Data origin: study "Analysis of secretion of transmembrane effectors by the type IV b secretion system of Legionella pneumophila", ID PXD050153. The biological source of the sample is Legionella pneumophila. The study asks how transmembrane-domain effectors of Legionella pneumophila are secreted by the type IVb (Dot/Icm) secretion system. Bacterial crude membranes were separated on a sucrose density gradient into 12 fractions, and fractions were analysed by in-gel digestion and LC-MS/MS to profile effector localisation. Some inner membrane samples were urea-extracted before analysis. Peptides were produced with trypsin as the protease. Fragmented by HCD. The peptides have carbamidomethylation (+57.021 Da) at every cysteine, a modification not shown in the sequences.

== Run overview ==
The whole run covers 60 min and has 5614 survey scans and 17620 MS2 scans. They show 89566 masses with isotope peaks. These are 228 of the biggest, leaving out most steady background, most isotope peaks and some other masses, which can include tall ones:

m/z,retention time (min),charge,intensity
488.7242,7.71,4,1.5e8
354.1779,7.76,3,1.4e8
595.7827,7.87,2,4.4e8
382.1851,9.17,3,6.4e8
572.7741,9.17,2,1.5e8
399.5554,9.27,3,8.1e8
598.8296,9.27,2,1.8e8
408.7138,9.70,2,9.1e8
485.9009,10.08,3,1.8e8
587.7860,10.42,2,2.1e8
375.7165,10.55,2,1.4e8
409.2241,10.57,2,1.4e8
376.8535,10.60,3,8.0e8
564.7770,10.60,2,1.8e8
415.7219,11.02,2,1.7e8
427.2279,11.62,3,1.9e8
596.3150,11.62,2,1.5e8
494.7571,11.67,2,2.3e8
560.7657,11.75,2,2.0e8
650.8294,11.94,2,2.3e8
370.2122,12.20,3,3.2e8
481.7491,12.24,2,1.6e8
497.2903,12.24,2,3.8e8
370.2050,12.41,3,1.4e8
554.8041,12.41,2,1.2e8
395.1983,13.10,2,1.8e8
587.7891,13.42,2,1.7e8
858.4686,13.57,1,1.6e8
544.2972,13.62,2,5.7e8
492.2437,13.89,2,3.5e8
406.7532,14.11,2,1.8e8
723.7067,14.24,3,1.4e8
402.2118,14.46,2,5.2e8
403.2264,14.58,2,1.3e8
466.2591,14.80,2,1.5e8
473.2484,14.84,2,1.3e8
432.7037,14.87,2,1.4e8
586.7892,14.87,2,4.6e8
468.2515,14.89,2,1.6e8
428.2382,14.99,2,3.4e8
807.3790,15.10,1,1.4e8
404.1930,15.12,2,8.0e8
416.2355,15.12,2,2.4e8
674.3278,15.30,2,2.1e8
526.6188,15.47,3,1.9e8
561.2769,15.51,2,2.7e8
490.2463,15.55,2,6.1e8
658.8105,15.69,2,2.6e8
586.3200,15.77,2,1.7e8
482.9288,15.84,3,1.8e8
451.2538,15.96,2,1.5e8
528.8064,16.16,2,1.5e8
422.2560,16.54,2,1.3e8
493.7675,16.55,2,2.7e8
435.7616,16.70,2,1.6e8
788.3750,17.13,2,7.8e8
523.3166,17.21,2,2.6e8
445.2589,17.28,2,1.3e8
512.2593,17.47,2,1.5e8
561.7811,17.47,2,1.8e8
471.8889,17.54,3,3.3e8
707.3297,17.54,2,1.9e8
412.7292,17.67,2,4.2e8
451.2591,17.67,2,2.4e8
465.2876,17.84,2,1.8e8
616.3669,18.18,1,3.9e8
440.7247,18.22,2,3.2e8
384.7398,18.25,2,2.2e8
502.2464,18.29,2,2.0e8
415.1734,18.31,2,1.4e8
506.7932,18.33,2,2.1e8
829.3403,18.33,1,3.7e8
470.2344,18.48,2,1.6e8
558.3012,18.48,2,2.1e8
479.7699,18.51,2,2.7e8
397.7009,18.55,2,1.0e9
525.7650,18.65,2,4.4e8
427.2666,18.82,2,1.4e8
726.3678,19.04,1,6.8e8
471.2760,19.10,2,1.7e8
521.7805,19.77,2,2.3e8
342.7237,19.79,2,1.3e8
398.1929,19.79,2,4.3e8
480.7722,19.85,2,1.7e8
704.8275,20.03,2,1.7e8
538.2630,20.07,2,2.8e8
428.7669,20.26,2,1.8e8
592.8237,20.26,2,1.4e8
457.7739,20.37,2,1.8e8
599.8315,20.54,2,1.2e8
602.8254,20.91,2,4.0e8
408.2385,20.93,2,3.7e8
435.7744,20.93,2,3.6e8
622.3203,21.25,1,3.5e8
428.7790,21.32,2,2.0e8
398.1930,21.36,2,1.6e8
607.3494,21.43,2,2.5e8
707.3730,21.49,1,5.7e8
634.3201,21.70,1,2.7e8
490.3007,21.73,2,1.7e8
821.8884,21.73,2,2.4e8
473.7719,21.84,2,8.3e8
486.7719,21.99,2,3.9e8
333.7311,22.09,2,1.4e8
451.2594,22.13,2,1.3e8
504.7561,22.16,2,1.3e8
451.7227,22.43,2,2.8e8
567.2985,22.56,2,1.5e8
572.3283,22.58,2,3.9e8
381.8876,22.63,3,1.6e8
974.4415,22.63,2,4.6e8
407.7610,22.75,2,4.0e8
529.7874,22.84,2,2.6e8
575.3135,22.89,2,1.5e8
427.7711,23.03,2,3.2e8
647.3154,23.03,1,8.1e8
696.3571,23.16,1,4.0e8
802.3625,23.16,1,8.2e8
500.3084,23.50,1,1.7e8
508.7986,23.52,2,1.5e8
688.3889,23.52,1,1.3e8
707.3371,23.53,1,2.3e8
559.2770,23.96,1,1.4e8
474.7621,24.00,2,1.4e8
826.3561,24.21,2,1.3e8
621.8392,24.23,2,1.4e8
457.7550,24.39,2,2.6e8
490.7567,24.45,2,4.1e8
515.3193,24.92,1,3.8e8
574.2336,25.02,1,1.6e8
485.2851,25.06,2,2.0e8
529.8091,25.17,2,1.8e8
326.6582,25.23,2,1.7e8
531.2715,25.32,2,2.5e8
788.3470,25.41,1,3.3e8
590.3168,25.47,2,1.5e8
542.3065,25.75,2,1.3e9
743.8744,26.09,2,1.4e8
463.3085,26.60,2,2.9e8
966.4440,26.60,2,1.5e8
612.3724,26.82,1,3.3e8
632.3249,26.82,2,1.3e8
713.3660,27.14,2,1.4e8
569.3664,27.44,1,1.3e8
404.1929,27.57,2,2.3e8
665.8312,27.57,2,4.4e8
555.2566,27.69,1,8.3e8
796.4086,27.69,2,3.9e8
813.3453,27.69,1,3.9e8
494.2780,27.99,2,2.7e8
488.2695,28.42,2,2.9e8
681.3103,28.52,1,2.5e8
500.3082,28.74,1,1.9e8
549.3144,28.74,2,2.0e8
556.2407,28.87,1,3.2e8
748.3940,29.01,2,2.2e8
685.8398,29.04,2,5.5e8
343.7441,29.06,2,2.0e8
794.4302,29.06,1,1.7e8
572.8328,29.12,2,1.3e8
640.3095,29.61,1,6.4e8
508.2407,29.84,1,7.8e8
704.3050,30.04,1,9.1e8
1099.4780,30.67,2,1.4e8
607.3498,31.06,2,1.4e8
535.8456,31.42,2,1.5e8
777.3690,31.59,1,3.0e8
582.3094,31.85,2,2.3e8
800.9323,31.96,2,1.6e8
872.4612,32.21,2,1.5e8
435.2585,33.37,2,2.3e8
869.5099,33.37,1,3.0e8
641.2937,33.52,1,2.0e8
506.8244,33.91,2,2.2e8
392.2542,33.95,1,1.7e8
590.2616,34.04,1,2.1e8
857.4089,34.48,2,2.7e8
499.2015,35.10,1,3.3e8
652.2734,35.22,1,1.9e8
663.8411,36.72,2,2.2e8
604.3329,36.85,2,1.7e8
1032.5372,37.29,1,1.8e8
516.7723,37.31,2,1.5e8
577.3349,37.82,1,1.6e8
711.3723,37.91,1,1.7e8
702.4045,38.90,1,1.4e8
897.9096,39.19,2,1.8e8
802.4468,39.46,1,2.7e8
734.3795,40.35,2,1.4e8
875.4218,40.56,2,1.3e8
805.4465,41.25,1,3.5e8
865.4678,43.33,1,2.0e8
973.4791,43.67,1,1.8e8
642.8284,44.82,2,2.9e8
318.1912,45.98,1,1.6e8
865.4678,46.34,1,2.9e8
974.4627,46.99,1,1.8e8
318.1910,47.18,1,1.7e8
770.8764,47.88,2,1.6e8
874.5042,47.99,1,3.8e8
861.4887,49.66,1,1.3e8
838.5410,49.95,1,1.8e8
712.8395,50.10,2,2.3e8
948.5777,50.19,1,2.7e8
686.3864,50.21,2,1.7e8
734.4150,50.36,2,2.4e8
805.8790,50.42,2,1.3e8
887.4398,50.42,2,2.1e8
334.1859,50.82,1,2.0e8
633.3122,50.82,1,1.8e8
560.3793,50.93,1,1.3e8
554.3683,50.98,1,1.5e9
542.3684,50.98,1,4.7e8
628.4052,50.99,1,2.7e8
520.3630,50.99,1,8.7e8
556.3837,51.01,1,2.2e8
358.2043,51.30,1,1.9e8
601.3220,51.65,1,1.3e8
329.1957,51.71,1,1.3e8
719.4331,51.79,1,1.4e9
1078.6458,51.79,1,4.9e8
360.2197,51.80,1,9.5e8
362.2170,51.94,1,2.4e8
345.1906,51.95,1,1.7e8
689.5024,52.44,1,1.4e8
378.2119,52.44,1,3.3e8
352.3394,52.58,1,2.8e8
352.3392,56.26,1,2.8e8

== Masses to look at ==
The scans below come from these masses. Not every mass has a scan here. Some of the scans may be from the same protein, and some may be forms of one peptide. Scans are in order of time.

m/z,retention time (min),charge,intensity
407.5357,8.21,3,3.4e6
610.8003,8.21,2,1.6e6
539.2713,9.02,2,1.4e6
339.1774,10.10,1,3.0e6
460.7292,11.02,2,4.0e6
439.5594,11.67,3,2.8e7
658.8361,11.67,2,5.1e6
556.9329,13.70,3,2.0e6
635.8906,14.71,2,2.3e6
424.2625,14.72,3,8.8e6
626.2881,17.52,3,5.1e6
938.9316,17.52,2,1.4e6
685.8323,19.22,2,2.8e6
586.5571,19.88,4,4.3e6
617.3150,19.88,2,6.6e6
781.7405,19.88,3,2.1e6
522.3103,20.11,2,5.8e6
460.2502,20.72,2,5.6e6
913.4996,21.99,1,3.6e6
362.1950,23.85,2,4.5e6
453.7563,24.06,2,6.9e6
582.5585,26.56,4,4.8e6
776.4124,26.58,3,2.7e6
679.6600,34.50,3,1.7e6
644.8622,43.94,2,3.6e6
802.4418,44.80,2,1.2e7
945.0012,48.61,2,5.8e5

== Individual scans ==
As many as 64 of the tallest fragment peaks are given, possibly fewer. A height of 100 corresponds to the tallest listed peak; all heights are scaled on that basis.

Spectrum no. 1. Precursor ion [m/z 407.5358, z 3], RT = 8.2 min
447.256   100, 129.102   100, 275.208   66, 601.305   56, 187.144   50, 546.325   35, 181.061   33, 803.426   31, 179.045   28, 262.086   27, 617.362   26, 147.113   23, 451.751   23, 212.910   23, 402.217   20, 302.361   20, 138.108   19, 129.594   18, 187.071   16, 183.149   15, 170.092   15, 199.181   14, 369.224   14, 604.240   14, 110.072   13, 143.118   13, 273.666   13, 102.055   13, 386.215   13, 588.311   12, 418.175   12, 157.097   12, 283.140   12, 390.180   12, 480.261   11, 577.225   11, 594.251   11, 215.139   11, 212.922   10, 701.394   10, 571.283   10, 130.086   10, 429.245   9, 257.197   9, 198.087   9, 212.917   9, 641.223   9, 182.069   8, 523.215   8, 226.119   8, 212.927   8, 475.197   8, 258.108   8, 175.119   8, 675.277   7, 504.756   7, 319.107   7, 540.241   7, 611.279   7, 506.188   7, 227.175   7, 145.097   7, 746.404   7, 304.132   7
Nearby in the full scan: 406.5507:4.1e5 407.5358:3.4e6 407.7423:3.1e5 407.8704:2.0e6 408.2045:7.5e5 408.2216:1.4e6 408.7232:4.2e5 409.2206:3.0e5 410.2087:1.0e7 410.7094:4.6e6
Candidate sequences:
* NM[Oxidation]GVGEAVGDKK: 0.99
Protein: Large ribosomal subunit protein uL5 (rplE, Q5ZYN1)
Fragment annotation: 102.055: immonium E, 129.102: y1-H2O, 129.594: y2-NH3^2, 130.086: y1-NH3, 138.108: y2^2, 147.113: y1, 157.097: internal GV, 187.071: internal GE, 198.087: b2-CH4SO, 257.197: y2-H2O, 258.108: internal GEA, 262.086: b2, 273.666: y5^2, 275.208: y2, 304.132: internal M[Oxidation]GV, 319.107: b3, 390.180: a4, 402.217: y8^2, 418.175: b4, 429.245: y4-H2O, 447.256: y4, 451.751: y9^2, 475.197: b5, 480.261: y10^2, 540.241: b6-CH4SO, 546.325: y5, 604.240: b6, 611.279: b7-CH4SO, 617.362: y6, 675.277: b7, 746.404: y7, 803.426: y8

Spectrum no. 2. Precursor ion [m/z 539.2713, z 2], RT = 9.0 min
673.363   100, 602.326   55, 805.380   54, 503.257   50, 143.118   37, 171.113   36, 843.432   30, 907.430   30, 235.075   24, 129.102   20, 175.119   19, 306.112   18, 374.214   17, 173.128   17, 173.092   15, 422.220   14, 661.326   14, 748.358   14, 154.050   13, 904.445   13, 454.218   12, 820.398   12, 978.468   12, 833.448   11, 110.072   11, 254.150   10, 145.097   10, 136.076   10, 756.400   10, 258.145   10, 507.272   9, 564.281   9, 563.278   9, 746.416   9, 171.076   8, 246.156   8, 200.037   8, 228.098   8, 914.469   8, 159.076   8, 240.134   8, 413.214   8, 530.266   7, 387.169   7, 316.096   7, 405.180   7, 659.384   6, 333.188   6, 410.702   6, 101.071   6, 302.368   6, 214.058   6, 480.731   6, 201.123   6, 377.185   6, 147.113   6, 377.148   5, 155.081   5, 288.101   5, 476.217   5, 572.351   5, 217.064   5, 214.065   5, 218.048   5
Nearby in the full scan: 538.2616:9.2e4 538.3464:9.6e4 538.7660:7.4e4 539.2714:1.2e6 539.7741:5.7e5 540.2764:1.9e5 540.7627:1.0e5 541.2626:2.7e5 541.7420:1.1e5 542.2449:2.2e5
Candidate sequences:
* VASM[Oxidation]AVEQAR: 0.99
Protein: cysteine desulfurase (I8Y58_000025, A0AAN5KNA9)
Fragment annotation: 101.071: immonium Q, 143.118: a2, 159.076: internal AS, 171.113: b2, 175.119: y1, 217.064: internal SM[Oxidation]-H2O, 235.075: internal SM[Oxidation], 240.134: b3-H2O, 246.156: y2, 258.145: b3, 288.101: internal ASM[Oxidation]-H2O, 306.112: internal ASM[Oxidation], 374.214: y3, 377.148: internal ASM[Oxidation]A, 377.185: a4, 387.169: b4-H2O, 405.180: b4, 410.702: y7^2, 422.220: y8-CH4SO^2, 454.218: y8^2, 476.217: b5, 480.731: y9-H2O^2, 503.257: y4, 507.272: prec-CH4SO^2, 530.266: prec-H2O^2, 602.326: y5, 673.363: y6, 756.400: y7-CH4SO, 820.398: y7, 843.432: y8-CH4SO, 907.430: y8, 914.469: y9-CH4SO, 978.468: y9

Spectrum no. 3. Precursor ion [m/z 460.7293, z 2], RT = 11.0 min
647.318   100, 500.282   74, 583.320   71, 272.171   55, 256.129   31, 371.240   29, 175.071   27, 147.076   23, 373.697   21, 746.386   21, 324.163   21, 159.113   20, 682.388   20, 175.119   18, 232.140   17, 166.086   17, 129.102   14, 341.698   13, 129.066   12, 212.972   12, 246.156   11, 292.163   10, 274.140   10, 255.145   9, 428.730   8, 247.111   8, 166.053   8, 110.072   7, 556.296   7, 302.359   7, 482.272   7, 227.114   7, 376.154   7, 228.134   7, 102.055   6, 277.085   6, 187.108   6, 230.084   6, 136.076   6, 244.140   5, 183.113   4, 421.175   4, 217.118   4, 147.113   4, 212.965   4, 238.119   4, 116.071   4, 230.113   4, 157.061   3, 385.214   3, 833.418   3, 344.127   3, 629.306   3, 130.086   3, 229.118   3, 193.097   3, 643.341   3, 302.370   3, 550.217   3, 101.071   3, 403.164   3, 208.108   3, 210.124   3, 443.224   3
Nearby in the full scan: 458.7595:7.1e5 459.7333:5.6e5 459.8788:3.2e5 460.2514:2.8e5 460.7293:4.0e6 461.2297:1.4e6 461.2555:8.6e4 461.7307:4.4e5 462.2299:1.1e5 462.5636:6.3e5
Candidate sequences:
* SSVM[Oxidation]EVPR: 0.99
Protein: Large ribosomal subunit protein uL5 (rplE, Q5ZYN1)
Fragment annotation: 102.055: immonium E, 147.076: a2, 157.061: b2-H2O, 159.113: internal SV-CO, 175.071: b2, 175.119: y1, 187.108: internal SV, 229.118: internal EV, 247.111: internal VM[Oxidation], 255.145: y2-NH3, 256.129: b3-H2O, 272.171: y2, 274.140: b3, 277.085: internal M[Oxidation]E, 292.163: y5-CH4SO^2, 324.163: y5^2, 341.698: y6-CH4SO^2, 371.240: y3, 373.697: y6^2, 376.154: internal VM[Oxidation]E, 403.164: b4-H2O, 421.175: b4, 428.730: prec-CH4SO^2, 482.272: y4-H2O, 500.282: y4, 550.217: b5, 583.320: y5-CH4SO, 629.306: y5-H2O, 647.318: y5, 682.388: y6-CH4SO, 746.386: y6, 833.418: y7

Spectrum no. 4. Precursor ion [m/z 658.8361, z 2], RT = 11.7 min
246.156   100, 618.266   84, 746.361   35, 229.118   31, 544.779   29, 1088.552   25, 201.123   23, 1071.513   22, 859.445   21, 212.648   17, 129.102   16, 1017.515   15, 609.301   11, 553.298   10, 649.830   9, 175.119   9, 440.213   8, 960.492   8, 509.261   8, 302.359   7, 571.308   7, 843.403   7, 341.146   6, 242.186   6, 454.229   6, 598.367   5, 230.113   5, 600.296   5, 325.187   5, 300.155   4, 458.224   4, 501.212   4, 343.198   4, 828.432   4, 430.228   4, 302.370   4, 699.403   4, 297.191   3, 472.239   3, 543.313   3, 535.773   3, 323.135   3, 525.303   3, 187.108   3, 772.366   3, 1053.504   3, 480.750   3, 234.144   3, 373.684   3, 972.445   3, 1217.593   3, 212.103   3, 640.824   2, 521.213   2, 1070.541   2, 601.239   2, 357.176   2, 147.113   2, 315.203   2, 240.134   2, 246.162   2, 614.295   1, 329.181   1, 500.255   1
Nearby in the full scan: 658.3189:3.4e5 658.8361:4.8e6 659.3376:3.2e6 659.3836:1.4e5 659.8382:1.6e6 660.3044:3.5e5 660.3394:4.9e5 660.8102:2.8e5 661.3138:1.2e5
Candidate sequences:
* VEAGTLKPCDAR: 0.99
Protein: Large ribosomal subunit protein bL35 (rpmI, Q5X1H5)
Fragment annotation: 175.119: y1, 201.123: a2, 212.103: internal AGT-H2O, 229.118: b2, 230.113: internal AGT, 242.186: internal LK, 246.156: y2, 300.155: b3, 329.181: a4, 343.198: internal AGTL, 357.176: b4, 373.684: y6^2, 430.228: y7^2, 440.213: b5-H2O, 458.224: b5, 472.239: y8-NH3^2, 480.750: y8^2, 500.255: y9-H2O^2, 501.212: internal KPCD, 509.261: y9^2, 521.213: y4, 535.773: y10-H2O^2, 543.313: a6, 544.779: y10^2, 553.298: b6-H2O, 571.308: b6, 600.296: y11-H2O^2, 601.239: y5-NH3, 609.301: y11^2, 618.266: y5, 649.830: prec-H2O^2, 699.403: b7, 746.361: y6, 859.445: y7, 960.492: y8, 1017.515: y9, 1053.504: b10-H2O, 1070.541: y10-H2O, 1071.513: b10, 1088.552: y10, 1217.593: y11

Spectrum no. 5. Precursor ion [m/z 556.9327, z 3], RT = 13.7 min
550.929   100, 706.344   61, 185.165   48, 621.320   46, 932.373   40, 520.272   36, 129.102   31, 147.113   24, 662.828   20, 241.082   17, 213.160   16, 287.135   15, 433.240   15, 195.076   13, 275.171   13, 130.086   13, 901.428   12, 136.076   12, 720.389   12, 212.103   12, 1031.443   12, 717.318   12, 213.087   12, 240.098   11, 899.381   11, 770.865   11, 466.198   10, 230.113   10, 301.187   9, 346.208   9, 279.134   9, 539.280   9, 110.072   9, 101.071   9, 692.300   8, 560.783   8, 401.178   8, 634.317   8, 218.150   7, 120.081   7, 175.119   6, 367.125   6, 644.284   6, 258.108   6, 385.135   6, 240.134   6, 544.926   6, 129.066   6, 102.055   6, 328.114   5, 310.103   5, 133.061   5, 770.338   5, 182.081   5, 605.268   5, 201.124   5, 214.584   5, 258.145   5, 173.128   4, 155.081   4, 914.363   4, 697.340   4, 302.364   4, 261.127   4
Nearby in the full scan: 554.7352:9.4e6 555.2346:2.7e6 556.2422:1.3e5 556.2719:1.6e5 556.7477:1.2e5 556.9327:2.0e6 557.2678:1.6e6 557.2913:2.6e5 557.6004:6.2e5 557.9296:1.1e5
Candidate sequences:
* QESGFREDVTSSAGAK: 0.99
Protein: Transglycosylase SLT domain-containing protein (JBJ86_09060, A0AAN5T0W6)
Fragment annotation: 101.071: a1, 102.055: immonium E, 120.081: immonium F, 129.066: internal AG, 129.102: y1-H2O, 130.086: y1-NH3, 147.113: y1, 201.124: y2-NH3, 218.150: y2, 230.113: a2, 240.098: b2-H2O, 241.082: b2-NH3, 258.108: b2, 258.145: y3-NH3, 275.171: y3, 287.135: internal SAGA, 328.114: b3-NH3, 346.208: y4, 385.135: b4-NH3, 401.178: internal RED, 433.240: y5, 466.198: b8-H2O^2, 520.272: y6, 550.929: prec-H2O^3, 560.783: y11^2, 621.320: y7, 634.317: y12^2, 662.828: y13^2, 697.340: y14-H2O^2, 706.344: y14^2, 717.318: b14-H2O^2, 720.389: y8, 770.865: y15^2, 932.373: b8-NH3, 1031.443: b9-NH3

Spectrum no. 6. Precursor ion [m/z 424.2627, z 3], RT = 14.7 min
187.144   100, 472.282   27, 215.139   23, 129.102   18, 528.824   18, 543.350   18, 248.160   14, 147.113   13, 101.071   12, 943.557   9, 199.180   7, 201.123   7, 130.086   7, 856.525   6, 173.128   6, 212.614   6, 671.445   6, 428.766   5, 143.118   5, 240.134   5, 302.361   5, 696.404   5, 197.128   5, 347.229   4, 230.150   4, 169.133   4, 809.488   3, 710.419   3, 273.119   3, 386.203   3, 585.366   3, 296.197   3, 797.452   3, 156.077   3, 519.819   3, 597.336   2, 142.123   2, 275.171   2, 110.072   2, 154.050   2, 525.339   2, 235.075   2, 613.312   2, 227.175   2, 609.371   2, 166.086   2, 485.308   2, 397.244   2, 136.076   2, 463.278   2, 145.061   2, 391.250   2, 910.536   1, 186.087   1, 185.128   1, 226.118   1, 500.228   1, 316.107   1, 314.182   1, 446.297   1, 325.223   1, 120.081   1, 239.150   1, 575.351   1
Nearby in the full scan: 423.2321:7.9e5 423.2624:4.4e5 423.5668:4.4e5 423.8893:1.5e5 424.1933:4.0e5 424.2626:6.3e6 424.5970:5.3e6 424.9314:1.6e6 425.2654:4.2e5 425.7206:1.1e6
Candidate sequences:
* TLISGQKPVVTK: 0.99
Protein: Large ribosomal subunit protein uL5 (rplE, Q5ZYN1)
Fragment annotation: 101.071: immonium Q, 129.102: y1-H2O, 130.086: y1-NH3, 145.061: internal SG, 147.113: y1, 173.128: internal IS-CO, 186.087: internal GQ, 187.144: a2, 197.128: b2-H2O, 199.180: internal LI-CO, 201.123: internal IS, 215.139: b2, 227.175: internal LI, 230.150: y2-H2O, 248.160: y2, 273.119: internal SGQ, 296.197: internal PVV, 314.182: internal GQK, 325.223: internal KPV, 347.229: y3, 386.203: internal ISGQ, 391.250: y7-H2O^2, 397.244: b4-H2O, 428.766: y8^2, 446.297: y4, 463.278: y9-H2O^2, 519.819: y10-H2O^2, 525.339: y5-H2O, 528.824: y10^2, 543.350: y5, 585.366: y11^2, 671.445: y6, 710.419: b7-H2O, 856.525: y8, 943.557: y9

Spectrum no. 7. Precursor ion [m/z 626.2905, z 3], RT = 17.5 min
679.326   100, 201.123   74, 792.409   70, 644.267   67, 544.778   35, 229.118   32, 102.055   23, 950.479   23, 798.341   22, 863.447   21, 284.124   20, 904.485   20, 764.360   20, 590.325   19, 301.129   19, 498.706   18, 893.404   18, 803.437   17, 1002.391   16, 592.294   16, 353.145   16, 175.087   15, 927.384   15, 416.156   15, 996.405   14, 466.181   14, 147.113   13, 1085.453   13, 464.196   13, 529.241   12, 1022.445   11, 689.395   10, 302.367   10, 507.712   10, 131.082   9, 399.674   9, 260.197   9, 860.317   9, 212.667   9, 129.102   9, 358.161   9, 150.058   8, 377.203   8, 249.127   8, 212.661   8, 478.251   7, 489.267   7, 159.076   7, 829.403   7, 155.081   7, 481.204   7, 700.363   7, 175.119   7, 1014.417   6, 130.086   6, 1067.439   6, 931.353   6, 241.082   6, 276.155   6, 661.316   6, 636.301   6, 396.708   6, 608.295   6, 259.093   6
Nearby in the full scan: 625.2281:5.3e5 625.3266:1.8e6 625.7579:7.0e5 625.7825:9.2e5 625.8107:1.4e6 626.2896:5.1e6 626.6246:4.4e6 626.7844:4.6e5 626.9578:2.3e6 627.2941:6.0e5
Candidate sequences:
* YHDIDPGESAISNTTEK: 0.99
Protein: Aspartyl/asparaginyl beta-hydroxylase domain-containing protein (C3928_12660, A0A2S6EXJ3)
Fragment annotation: 102.055: immonium E, 129.102: y1-H2O, 130.086: y1-NH3, 131.082: internal SA-CO, 147.113: y1, 155.081: internal PG, 159.076: internal SA, 201.123: internal IS, 229.118: internal DI, 276.155: y2, 284.124: internal PGE, 301.129: b2, 377.203: y3, 396.708: y7^2, 399.674: b7^2, 416.156: b3, 464.196: b8^2, 478.251: y4, 481.204: internal HDID, 498.706: b9-H2O^2, 507.712: b9^2, 529.241: b4, 592.294: y5, 608.295: y12-H2O^2, 644.267: b5, 661.316: y6-H2O, 679.326: y6, 792.409: y7, 798.341: b7, 863.447: y8, 927.384: b8, 950.479: y9, 996.405: b9-H2O, 1014.417: b9, 1067.439: b10-H2O, 1085.453: b10

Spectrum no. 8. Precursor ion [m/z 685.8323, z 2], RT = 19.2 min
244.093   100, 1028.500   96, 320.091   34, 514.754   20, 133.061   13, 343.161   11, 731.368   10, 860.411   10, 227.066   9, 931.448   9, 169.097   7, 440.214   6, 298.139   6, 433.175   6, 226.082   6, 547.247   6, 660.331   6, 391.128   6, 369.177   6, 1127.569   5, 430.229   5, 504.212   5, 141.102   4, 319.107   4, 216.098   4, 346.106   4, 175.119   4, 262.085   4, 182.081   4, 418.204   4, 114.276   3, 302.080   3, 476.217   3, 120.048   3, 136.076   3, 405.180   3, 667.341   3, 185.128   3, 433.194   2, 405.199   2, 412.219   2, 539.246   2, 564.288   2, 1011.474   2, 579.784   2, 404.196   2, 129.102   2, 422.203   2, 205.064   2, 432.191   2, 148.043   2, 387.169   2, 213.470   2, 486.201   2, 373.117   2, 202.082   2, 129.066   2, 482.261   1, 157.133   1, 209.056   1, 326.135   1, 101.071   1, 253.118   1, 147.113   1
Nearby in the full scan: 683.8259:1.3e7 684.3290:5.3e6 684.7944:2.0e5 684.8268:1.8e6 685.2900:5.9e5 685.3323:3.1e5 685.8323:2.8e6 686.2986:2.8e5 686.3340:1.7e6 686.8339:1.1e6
Candidate sequences:
* DQVPAEAIENER: 0.99
Protein: Elongation factor Ts (tsf, Q5ZUS9)
Fragment annotation: 101.071: immonium Q, 141.102: internal PA-CO, 157.133: internal AI-CO, 169.097: internal PA, 175.119: y1, 185.128: internal AI, 216.098: a2, 226.082: b2-H2O, 227.066: b2-NH3, 244.093: b2, 298.139: internal PAE, 326.135: b3-NH3, 343.161: b3, 369.177: internal PAEA, 412.219: a4, 418.204: y3, 422.203: b4-H2O, 440.214: b4, 482.261: internal PAEAI, 514.754: y9^2, 547.247: y4, 564.288: y10^2, 660.331: y5, 731.368: y6, 860.411: y7, 931.448: y8, 1011.474: y9-NH3, 1028.500: y9, 1127.569: y10

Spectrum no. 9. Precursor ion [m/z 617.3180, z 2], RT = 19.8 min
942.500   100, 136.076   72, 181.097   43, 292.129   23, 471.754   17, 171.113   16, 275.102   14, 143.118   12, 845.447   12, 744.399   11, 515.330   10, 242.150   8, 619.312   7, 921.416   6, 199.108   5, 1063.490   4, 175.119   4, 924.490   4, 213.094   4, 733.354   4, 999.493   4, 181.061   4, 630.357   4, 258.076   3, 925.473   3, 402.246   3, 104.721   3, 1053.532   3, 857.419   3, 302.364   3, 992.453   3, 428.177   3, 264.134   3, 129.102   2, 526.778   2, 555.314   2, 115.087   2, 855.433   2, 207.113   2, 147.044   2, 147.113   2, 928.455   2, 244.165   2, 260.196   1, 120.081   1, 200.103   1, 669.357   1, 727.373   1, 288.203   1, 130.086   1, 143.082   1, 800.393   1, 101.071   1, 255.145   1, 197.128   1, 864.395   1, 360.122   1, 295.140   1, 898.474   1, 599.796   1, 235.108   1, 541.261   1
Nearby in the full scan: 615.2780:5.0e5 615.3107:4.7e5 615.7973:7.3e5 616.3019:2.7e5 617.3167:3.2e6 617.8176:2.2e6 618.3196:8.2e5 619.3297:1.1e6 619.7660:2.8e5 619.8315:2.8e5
Candidate sequences:
* YQPTNDINLR: 0.99
Protein: Transglycosylase SLT domain-containing protein (JBJ86_09060, A0AAN5T0W6)
Fragment annotation: 101.071: immonium Q, 136.076: immonium Y, 171.113: internal PT-CO, 175.119: y1, 181.097: internal PT-H2O, 199.108: internal PT, 264.134: a2, 275.102: b2-NH3, 288.203: y2, 292.129: b2, 402.246: y3, 428.177: internal PTND, 471.754: y8^2, 515.330: y4, 526.778: y9-H2O^2, 541.261: internal PTNDI, 630.357: y5, 727.373: y6-NH3, 744.399: y6, 845.447: y7, 924.490: y8-H2O, 925.473: y8-NH3, 942.500: y8, 1053.532: y9-NH3

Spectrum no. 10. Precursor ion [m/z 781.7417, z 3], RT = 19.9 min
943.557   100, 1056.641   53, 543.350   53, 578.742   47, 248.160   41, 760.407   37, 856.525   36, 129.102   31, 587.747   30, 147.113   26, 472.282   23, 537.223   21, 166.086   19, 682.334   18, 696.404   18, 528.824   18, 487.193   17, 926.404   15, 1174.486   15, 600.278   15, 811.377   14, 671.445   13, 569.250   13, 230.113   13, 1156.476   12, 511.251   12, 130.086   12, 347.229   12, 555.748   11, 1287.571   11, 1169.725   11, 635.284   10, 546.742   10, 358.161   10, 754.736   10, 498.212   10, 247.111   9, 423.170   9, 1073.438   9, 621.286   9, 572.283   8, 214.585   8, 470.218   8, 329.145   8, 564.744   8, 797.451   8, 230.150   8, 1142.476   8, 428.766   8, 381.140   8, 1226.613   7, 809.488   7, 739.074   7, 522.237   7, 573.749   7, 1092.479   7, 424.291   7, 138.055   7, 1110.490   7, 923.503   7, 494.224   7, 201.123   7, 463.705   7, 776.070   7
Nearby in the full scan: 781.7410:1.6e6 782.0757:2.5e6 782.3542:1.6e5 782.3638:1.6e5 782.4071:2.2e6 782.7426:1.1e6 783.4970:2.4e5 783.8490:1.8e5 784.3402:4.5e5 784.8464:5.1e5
Against scan 6, this peptide measures about 1072.44 Da heavier. The peaks in common include scan 6's y2, y3, y5, y6, y8, y8^2, y9 and y10^2. Moved by the same mass: that scan's b2 to 1287.571 (b11 here).
Candidate sequences:
* VM[Oxidation]NHAIEDM[Oxidation]TLISGQKPVVTK: 0.99
Protein: Large ribosomal subunit protein uL5 (rplE, Q5ZYN1)
Fragment annotation: 129.102: y1-H2O, 130.086: y1-NH3, 147.113: y1, 201.123: internal IS, 230.150: y2-H2O, 247.111: b2, 248.160: y2, 347.229: y3, 358.161: internal IED, 424.291: internal KPVV, 428.766: y8^2, 463.705: b8^2, 470.218: a4, 472.282: y9^2, 498.212: b4, 528.824: y10^2, 537.223: b9^2, 543.350: y5, 569.250: b5, 578.742: b10-H2O^2, 587.747: b10^2, 635.284: b11-H2O^2, 671.445: y6, 682.334: b6, 760.407: prec-CH4SO^3, 776.070: prec-NH3^3, 811.377: b7, 856.525: y8, 923.503: y17^2, 926.404: b8, 943.557: y9, 1056.641: y10, 1073.438: b9, 1110.490: b10-CH4SO, 1156.476: b10-H2O, 1169.725: y11, 1174.486: b10, 1287.571: b11

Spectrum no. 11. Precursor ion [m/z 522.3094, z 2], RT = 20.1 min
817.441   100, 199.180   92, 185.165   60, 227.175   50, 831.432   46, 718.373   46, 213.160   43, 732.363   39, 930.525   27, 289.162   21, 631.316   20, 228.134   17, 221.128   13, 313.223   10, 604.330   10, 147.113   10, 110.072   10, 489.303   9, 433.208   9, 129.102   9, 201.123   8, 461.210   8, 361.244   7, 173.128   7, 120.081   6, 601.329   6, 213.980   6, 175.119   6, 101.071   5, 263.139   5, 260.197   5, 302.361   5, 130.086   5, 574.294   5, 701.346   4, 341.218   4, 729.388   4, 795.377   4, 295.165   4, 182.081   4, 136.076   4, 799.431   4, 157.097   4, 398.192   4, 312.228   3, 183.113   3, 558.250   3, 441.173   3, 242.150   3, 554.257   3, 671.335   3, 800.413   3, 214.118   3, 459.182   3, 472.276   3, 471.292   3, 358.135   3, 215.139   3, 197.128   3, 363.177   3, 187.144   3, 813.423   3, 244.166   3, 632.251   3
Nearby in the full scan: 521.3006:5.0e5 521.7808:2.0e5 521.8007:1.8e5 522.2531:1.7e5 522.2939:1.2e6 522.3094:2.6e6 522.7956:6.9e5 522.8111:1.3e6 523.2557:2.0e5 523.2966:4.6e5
Candidate sequences:
* ILVNDQTLK: 0.99
Protein: Oligopeptide transporter (JBJ86_09305, A0A129AX73)
Fragment annotation: 101.071: immonium Q, 129.102: y1-H2O, 130.086: y1-NH3, 147.113: y1, 185.165: internal LV-CO, 187.144: internal TL-CO, 197.128: internal TL-H2O, 199.180: a2, 213.160: internal LV, 214.118: internal VN, 215.139: internal TL, 227.175: b2, 260.197: y2, 358.135: internal NDQ, 361.244: y3, 459.182: internal NDQT, 471.292: y4-H2O, 472.276: y4-NH3, 489.303: y4, 604.330: y5, 701.346: y6-NH3, 718.373: y6, 799.431: y7-H2O, 800.413: y7-NH3, 817.441: y7, 930.525: y8

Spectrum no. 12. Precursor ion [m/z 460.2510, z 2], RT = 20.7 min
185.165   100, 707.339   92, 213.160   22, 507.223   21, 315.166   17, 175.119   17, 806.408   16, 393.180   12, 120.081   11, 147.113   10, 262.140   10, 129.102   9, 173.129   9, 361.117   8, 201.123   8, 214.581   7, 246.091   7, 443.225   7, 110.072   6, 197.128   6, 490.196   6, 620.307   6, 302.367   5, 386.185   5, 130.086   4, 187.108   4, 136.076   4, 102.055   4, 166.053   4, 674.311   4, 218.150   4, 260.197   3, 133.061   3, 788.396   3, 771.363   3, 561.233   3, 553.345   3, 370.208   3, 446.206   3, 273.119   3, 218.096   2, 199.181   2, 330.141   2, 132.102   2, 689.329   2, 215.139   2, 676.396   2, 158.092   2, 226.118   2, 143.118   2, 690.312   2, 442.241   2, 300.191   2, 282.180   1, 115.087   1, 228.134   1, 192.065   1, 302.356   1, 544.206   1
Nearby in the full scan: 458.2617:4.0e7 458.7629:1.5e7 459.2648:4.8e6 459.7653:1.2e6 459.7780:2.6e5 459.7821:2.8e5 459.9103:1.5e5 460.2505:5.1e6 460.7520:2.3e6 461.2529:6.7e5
Candidate sequences:
* LVSINMDK: 0.99
Protein: Transglycosylase SLT domain-containing protein (JBJ86_09060, A0AAN5T0W6)
Fragment annotation: 129.102: y1-H2O, 130.086: y1-NH3, 147.113: y1, 173.129: internal SI-CO, 185.165: a2, 187.108: internal VS, 201.123: internal SI, 213.160: b2, 218.096: internal NM-CO, 228.134: internal IN, 246.091: internal NM, 262.140: y2, 282.180: b3-H2O, 300.191: b3, 315.166: internal SIN, 361.117: internal NMD, 393.180: y3, 446.206: internal SINM, 490.196: y4-NH3, 507.223: y4, 620.307: y5, 689.329: y6-H2O, 690.312: y6-NH3, 707.339: y6, 788.396: y7-H2O, 806.408: y7

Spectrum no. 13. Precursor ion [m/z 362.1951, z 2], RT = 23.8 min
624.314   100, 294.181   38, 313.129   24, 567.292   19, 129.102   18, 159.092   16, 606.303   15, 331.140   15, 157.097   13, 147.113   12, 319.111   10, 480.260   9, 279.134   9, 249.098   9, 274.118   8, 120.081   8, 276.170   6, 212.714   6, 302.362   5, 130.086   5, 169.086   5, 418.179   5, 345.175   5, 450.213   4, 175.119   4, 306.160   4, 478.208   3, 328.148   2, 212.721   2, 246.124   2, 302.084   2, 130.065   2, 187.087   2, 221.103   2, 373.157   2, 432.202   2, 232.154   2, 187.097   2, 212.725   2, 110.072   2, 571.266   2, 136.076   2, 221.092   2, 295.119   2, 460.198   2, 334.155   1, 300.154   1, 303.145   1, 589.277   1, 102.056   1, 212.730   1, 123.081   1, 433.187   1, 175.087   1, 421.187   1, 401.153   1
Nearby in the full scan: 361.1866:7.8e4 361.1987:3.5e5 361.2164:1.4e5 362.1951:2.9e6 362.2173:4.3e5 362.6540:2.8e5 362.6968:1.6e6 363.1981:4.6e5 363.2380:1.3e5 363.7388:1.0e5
Candidate sequences: unidentified

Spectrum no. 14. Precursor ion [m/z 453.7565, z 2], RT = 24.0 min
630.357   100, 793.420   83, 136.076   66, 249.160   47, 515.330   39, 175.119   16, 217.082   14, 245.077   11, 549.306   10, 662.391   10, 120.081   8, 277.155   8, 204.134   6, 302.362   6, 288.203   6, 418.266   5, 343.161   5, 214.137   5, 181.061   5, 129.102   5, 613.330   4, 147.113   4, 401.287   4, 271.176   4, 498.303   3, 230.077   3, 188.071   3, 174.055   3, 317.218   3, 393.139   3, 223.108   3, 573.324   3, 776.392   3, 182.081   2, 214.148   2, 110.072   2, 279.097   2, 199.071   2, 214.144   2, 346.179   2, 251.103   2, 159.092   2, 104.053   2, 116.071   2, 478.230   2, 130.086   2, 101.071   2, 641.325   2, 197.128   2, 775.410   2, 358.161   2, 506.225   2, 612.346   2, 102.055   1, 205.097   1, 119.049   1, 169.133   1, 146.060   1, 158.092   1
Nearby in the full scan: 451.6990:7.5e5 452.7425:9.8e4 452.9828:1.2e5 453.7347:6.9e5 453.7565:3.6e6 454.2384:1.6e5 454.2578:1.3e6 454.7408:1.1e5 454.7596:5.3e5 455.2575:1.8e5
Candidate sequences:
* IYDNLIR: 0.99
Protein: Lpg1752 family Dot/Icm T4SS effector (JBK99_00920, A0AAN5Q1C3)
Fragment annotation: 136.076: immonium Y, 158.092: y1-NH3, 175.119: y1, 230.077: internal DN, 249.160: a2, 251.103: internal YD-CO, 271.176: y2-NH3, 277.155: b2, 279.097: internal YD, 288.203: y2, 343.161: internal DNL, 393.139: internal YDN, 401.287: y3, 478.230: a4, 498.303: y4-NH3, 506.225: b4, 515.330: y4, 612.346: y5-H2O, 613.330: y5-NH3, 630.357: y5, 775.410: y6-H2O, 776.392: y6-NH3, 793.420: y6

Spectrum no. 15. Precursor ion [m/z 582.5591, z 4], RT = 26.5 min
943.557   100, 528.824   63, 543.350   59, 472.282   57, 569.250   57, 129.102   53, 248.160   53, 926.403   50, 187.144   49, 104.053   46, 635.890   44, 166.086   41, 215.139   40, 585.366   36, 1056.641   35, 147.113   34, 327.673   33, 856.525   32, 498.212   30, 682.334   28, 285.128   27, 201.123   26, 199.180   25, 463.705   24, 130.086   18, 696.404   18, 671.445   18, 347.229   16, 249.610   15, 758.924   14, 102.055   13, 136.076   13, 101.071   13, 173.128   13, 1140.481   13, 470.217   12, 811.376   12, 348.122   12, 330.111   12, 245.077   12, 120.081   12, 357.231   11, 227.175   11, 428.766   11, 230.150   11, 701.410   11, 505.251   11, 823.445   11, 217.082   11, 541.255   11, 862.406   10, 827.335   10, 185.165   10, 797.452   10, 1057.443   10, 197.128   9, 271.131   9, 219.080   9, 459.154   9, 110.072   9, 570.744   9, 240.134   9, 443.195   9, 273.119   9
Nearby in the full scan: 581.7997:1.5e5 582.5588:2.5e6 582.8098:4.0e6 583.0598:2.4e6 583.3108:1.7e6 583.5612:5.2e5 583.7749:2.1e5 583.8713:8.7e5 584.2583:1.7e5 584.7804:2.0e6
Compared with scan 10, this peptide measures about 16.00 Da lighter. The peaks in common include that scan's y5, y6, y8, y8^2, y9, y9^2, y10 and y10^2. Moved by the same mass: that scan's b9 to 1057.443.
Candidate sequences:
* VM[Oxidation]NHAIEDMTLISGQKPVVTK: 0.99
Protein: Large ribosomal subunit protein uL5 (rplE, Q5ZYN1)
Fragment annotation: 101.071: immonium Q, 102.055: immonium E, 104.053: immonium M, 110.072: immonium H, 129.102: y1-H2O, 130.086: y1-NH3, 147.113: y1, 173.128: internal IS-CO, 197.128: internal PV, 199.180: internal LI-CO, 201.123: internal IS, 215.139: y4-NH3^2, 217.082: internal ED-CO, 227.175: internal LI, 230.150: y2-H2O, 245.077: internal ED, 248.160: y2, 249.610: b4^2, 273.119: internal SGQ, 285.128: b5^2, 330.111: internal DMT-H2O, 347.229: y3, 348.122: internal DMT, 428.766: y8^2, 463.705: b8^2, 470.217: a4, 472.282: y9^2, 498.212: b4, 505.251: b5-CH4SO, 528.824: y10^2, 541.255: a5, 543.350: y5, 569.250: b5, 570.744: b10-H2O^2, 585.366: y11^2, 635.890: y12^2, 671.445: y6, 682.334: b6, 701.410: y13^2, 758.924: y14^2, 811.376: b7, 823.445: y15^2, 856.525: y8, 862.406: b8-CH4SO, 926.403: b8, 943.557: y9, 1056.641: y10, 1057.443: b9, 1140.481: b10-H2O

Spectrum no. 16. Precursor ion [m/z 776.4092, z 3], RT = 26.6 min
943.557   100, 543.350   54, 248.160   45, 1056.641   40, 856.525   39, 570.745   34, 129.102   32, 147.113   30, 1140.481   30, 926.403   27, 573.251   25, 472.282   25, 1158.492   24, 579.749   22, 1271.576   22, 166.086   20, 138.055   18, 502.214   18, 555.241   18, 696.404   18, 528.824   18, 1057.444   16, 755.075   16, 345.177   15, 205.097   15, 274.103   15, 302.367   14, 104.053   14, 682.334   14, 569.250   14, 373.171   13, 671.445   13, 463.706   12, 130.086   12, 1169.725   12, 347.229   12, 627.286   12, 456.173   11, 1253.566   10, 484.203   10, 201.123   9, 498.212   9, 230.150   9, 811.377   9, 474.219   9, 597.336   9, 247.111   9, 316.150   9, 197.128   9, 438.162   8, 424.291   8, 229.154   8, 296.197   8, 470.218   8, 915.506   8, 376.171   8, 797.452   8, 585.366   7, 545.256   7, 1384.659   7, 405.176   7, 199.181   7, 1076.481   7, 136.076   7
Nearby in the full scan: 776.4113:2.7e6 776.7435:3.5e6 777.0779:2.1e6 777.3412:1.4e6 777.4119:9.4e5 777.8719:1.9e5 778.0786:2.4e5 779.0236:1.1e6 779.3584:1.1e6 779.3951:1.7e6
The same neutral mass as scan 15, at another charge and at about the same time. The peaks in common include scan 15's y5, y6, y8, y9, y9^2, y10, y10^2 and y11^2.
Candidate sequences:
* VM[Oxidation]NHAIEDMTLISGQKPVVTK: 0.99
Protein: Large ribosomal subunit protein uL5 (rplE, Q5ZYN1)
Fragment annotation: 104.053: immonium M, 129.102: y1-H2O, 130.086: y1-NH3, 147.113: y1, 197.128: internal PV, 201.123: internal IS, 230.150: y2-H2O, 247.111: b2, 248.160: y2, 296.197: internal PVV, 347.229: y3, 424.291: internal KPVV, 463.706: b8^2, 470.218: a4, 472.282: y9^2, 498.212: b4, 528.824: y10^2, 543.350: y5, 569.250: b5, 570.745: b10-H2O^2, 579.749: b10^2, 585.366: y11^2, 627.286: b11-H2O^2, 671.445: y6, 682.334: b6, 755.075: prec-CH4SO^3, 811.377: b7, 856.525: y8, 915.506: y17^2, 926.403: b8, 943.557: y9, 1056.641: y10, 1057.444: b9, 1140.481: b10-H2O, 1158.492: b10, 1169.725: y11, 1253.566: b11-H2O, 1271.576: b11, 1384.659: b12

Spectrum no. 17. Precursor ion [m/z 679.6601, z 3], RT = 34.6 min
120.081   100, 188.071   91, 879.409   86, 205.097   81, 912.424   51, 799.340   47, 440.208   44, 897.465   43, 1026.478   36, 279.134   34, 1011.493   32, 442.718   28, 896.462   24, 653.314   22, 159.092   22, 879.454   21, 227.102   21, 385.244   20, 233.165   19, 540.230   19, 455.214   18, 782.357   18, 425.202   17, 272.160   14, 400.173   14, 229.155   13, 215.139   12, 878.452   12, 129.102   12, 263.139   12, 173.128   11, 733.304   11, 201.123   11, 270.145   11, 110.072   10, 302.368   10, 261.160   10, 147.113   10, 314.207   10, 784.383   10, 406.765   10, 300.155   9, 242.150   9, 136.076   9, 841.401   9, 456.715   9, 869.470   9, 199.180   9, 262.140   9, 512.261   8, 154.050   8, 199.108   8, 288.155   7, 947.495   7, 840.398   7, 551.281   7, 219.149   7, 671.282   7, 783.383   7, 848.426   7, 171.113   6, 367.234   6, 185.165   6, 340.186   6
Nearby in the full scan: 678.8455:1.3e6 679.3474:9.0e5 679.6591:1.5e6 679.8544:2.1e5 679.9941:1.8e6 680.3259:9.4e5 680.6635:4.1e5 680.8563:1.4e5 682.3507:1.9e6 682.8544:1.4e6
Candidate sequences:
* SM[Oxidation]GIHEQIVFPEIDYDK: 0.98
Protein: Large ribosomal subunit protein uL5 (rplE, Q5ZYN1)
Fragment annotation: 110.072: immonium H, 120.081: immonium F, 129.102: y1-H2O, 136.076: immonium Y, 147.113: y1, 171.113: internal GI, 199.108: internal PE-CO, 227.102: internal PE, 242.150: internal QI, 262.140: y2, 340.186: internal PEI, 400.173: b7^2, 425.202: y3, 440.208: y7^2, 455.214: internal PEID, 456.715: b8^2, 540.230: y4, 653.314: y5, 671.282: b6, 733.304: internal PEIDYD, 782.357: y6, 799.340: b7, 848.426: b8-CH4SO, 879.409: y7, 912.424: b8, 947.495: b9-CH4SO, 1011.493: b9, 1026.478: y8

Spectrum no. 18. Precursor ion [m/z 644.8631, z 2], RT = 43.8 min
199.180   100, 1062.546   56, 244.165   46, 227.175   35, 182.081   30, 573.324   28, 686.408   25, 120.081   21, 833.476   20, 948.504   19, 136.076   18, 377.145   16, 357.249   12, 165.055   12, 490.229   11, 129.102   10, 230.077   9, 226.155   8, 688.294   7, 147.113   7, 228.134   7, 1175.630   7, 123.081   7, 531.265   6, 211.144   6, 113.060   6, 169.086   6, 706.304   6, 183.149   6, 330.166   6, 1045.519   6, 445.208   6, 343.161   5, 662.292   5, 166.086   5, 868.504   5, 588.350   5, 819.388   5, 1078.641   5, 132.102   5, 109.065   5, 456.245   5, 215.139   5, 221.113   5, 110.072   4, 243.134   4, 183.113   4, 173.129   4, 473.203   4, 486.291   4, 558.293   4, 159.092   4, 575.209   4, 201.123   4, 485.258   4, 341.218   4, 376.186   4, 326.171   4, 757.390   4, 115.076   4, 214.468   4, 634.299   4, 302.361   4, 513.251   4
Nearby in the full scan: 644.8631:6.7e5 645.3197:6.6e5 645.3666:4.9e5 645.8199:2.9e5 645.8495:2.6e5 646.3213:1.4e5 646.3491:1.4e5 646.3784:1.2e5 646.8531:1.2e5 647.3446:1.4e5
Candidate sequences:
* LLNDFISELPK: 0.99
Protein: Transglycosylase SLT domain-containing protein (JBJ86_09060, A0AAN5T0W6)
Fragment annotation: 120.081: immonium F, 129.102: y1-H2O, 147.113: y1, 173.129: internal IS-CO, 183.113: internal IS-H2O, 183.149: internal LP-CO, 199.180: a2, 201.123: internal IS, 211.144: internal LP, 215.139: internal EL-CO, 226.155: y2-H2O, 227.175: b2, 228.134: internal LN, 230.077: internal ND, 243.134: internal EL, 244.165: y2, 330.166: internal ISE, 341.218: b3, 343.161: internal LND, 357.249: y3, 376.186: internal DFI, 377.145: internal NDF, 456.245: b4, 486.291: y4, 490.229: internal LNDF, 573.324: y5, 686.408: y6, 833.476: y7, 948.504: y8, 1045.519: y9-NH3, 1062.546: y9, 1175.630: y10

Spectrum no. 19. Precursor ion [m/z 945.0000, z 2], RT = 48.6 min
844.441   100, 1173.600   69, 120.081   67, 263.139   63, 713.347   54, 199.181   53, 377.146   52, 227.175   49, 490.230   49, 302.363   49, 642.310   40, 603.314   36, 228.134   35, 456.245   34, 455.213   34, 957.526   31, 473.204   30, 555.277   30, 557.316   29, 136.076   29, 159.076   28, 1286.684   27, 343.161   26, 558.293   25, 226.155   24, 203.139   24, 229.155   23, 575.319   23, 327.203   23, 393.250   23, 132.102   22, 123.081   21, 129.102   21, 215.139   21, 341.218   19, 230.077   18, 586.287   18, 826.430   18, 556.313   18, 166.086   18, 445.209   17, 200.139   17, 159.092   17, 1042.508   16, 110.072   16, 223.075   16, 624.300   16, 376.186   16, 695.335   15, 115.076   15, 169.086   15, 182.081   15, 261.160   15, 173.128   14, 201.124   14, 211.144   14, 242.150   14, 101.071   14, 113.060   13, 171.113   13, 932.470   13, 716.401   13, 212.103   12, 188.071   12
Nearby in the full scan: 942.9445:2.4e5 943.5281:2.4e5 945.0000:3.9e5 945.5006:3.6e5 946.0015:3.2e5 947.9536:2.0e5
Against scan 18, the neutral mass is about 600.27 Da heavier. Shared peaks include scan 18's b2, b3 and b4. Shifted by that mass: that scan's y2 to 844.441 (y8 here), y3 to 957.526 (y9 here), y5 to 1173.600 (y11 here), y6 to 1286.684 (y12 here).
Candidate sequences:
* LLNDFISELPKEEASAL: 0.99
Protein: Transglycosylase SLT domain-containing protein (JBJ86_09060, A0AAN5T0W6)
Fragment annotation: 120.081: immonium F, 132.102: y1, 199.181: a2, 203.139: y2, 227.175: b2, 341.218: b3, 343.161: internal LND, 376.186: internal DFI, 377.146: internal NDF, 456.245: b4, 490.230: internal LNDF, 555.277: internal PKEEA, 575.319: a5, 586.287: b5-NH3, 603.314: b5, 642.310: internal PKEEAS, 716.401: b6, 826.430: y8-H2O, 844.441: y8, 932.470: b8, 957.526: y9, 1173.600: y11, 1286.684: y12

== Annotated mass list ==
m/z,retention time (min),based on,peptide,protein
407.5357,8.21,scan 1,NM[Oxidation]GVGEAVGDKK,rplE
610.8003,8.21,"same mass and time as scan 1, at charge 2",NM[Oxidation]GVGEAVGDKK,rplE
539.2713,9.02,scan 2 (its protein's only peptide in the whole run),VASM[Oxidation]AVEQAR,cysteine desulfurase (A0AAN5KNA9) (rests on one peptide)
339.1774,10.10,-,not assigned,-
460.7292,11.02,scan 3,SSVM[Oxidation]EVPR,rplE
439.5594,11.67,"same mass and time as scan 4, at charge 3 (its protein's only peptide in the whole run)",VEAGTLKPCDAR,rpmI (rests on one peptide)
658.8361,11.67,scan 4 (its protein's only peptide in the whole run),VEAGTLKPCDAR,rpmI (rests on one peptide)
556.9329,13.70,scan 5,QESGFREDVTSSAGAK,Transglycosylase SLT domain-containing protein (A0AAN5T0W6)
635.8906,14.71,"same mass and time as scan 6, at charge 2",TLISGQKPVVTK,rplE
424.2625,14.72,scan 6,TLISGQKPVVTK,rplE
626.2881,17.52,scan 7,YHDIDPGESAISNTTEK,Aspartyl/asparaginyl beta-hydroxylase domain-containing protein (A0A2S6EXJ3)
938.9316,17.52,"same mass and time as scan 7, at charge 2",YHDIDPGESAISNTTEK,Aspartyl/asparaginyl beta-hydroxylase domain-containing protein (A0A2S6EXJ3)
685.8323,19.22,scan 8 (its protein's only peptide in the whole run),DQVPAEAIENER,tsf (rests on one peptide)
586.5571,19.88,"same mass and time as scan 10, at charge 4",VM[Oxidation]NHAIEDM[Oxidation]TLISGQKPVVTK,rplE
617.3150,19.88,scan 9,YQPTNDINLR,Transglycosylase SLT domain-containing protein (A0AAN5T0W6)
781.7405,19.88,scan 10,VM[Oxidation]NHAIEDM[Oxidation]TLISGQKPVVTK,rplE
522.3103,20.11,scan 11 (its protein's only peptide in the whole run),ILVNDQTLK,Oligopeptide transporter (A0A129AX73) (rests on one peptide)
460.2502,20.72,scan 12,LVSINMDK,Transglycosylase SLT domain-containing protein (A0AAN5T0W6)
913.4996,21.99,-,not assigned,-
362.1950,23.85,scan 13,not assigned,-
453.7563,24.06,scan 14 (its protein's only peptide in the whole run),IYDNLIR,Lpg1752 family Dot/Icm T4SS effector (A0AAN5Q1C3) (rests on one peptide)
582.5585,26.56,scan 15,VM[Oxidation]NHAIEDMTLISGQKPVVTK,rplE
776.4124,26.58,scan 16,VM[Oxidation]NHAIEDMTLISGQKPVVTK,rplE
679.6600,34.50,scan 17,SM[Oxidation]GIHEQIVFPEIDYDK,rplE
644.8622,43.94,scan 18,LLNDFISELPK,Transglycosylase SLT domain-containing protein (A0AAN5T0W6)
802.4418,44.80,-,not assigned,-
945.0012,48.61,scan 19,LLNDFISELPKEEASAL,Transglycosylase SLT domain-containing protein (A0AAN5T0W6)

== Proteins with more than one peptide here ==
- Scans 1, 3, 6, 10, 15, 16 and 17: 5 peptides of Large ribosomal subunit protein uL5 (rplE, Q5ZYN1). These scans cover residues 26-33, 40-72 and 132-148 of its 186 residues.
- Scans 5, 9, 12, 18 and 19: 5 peptides of Transglycosylase SLT domain-containing protein (JBJ86_09060, A0AAN5T0W6). These scans cover residues 95-104, 220-227, 395-411 and 470-485 of its 606 residues.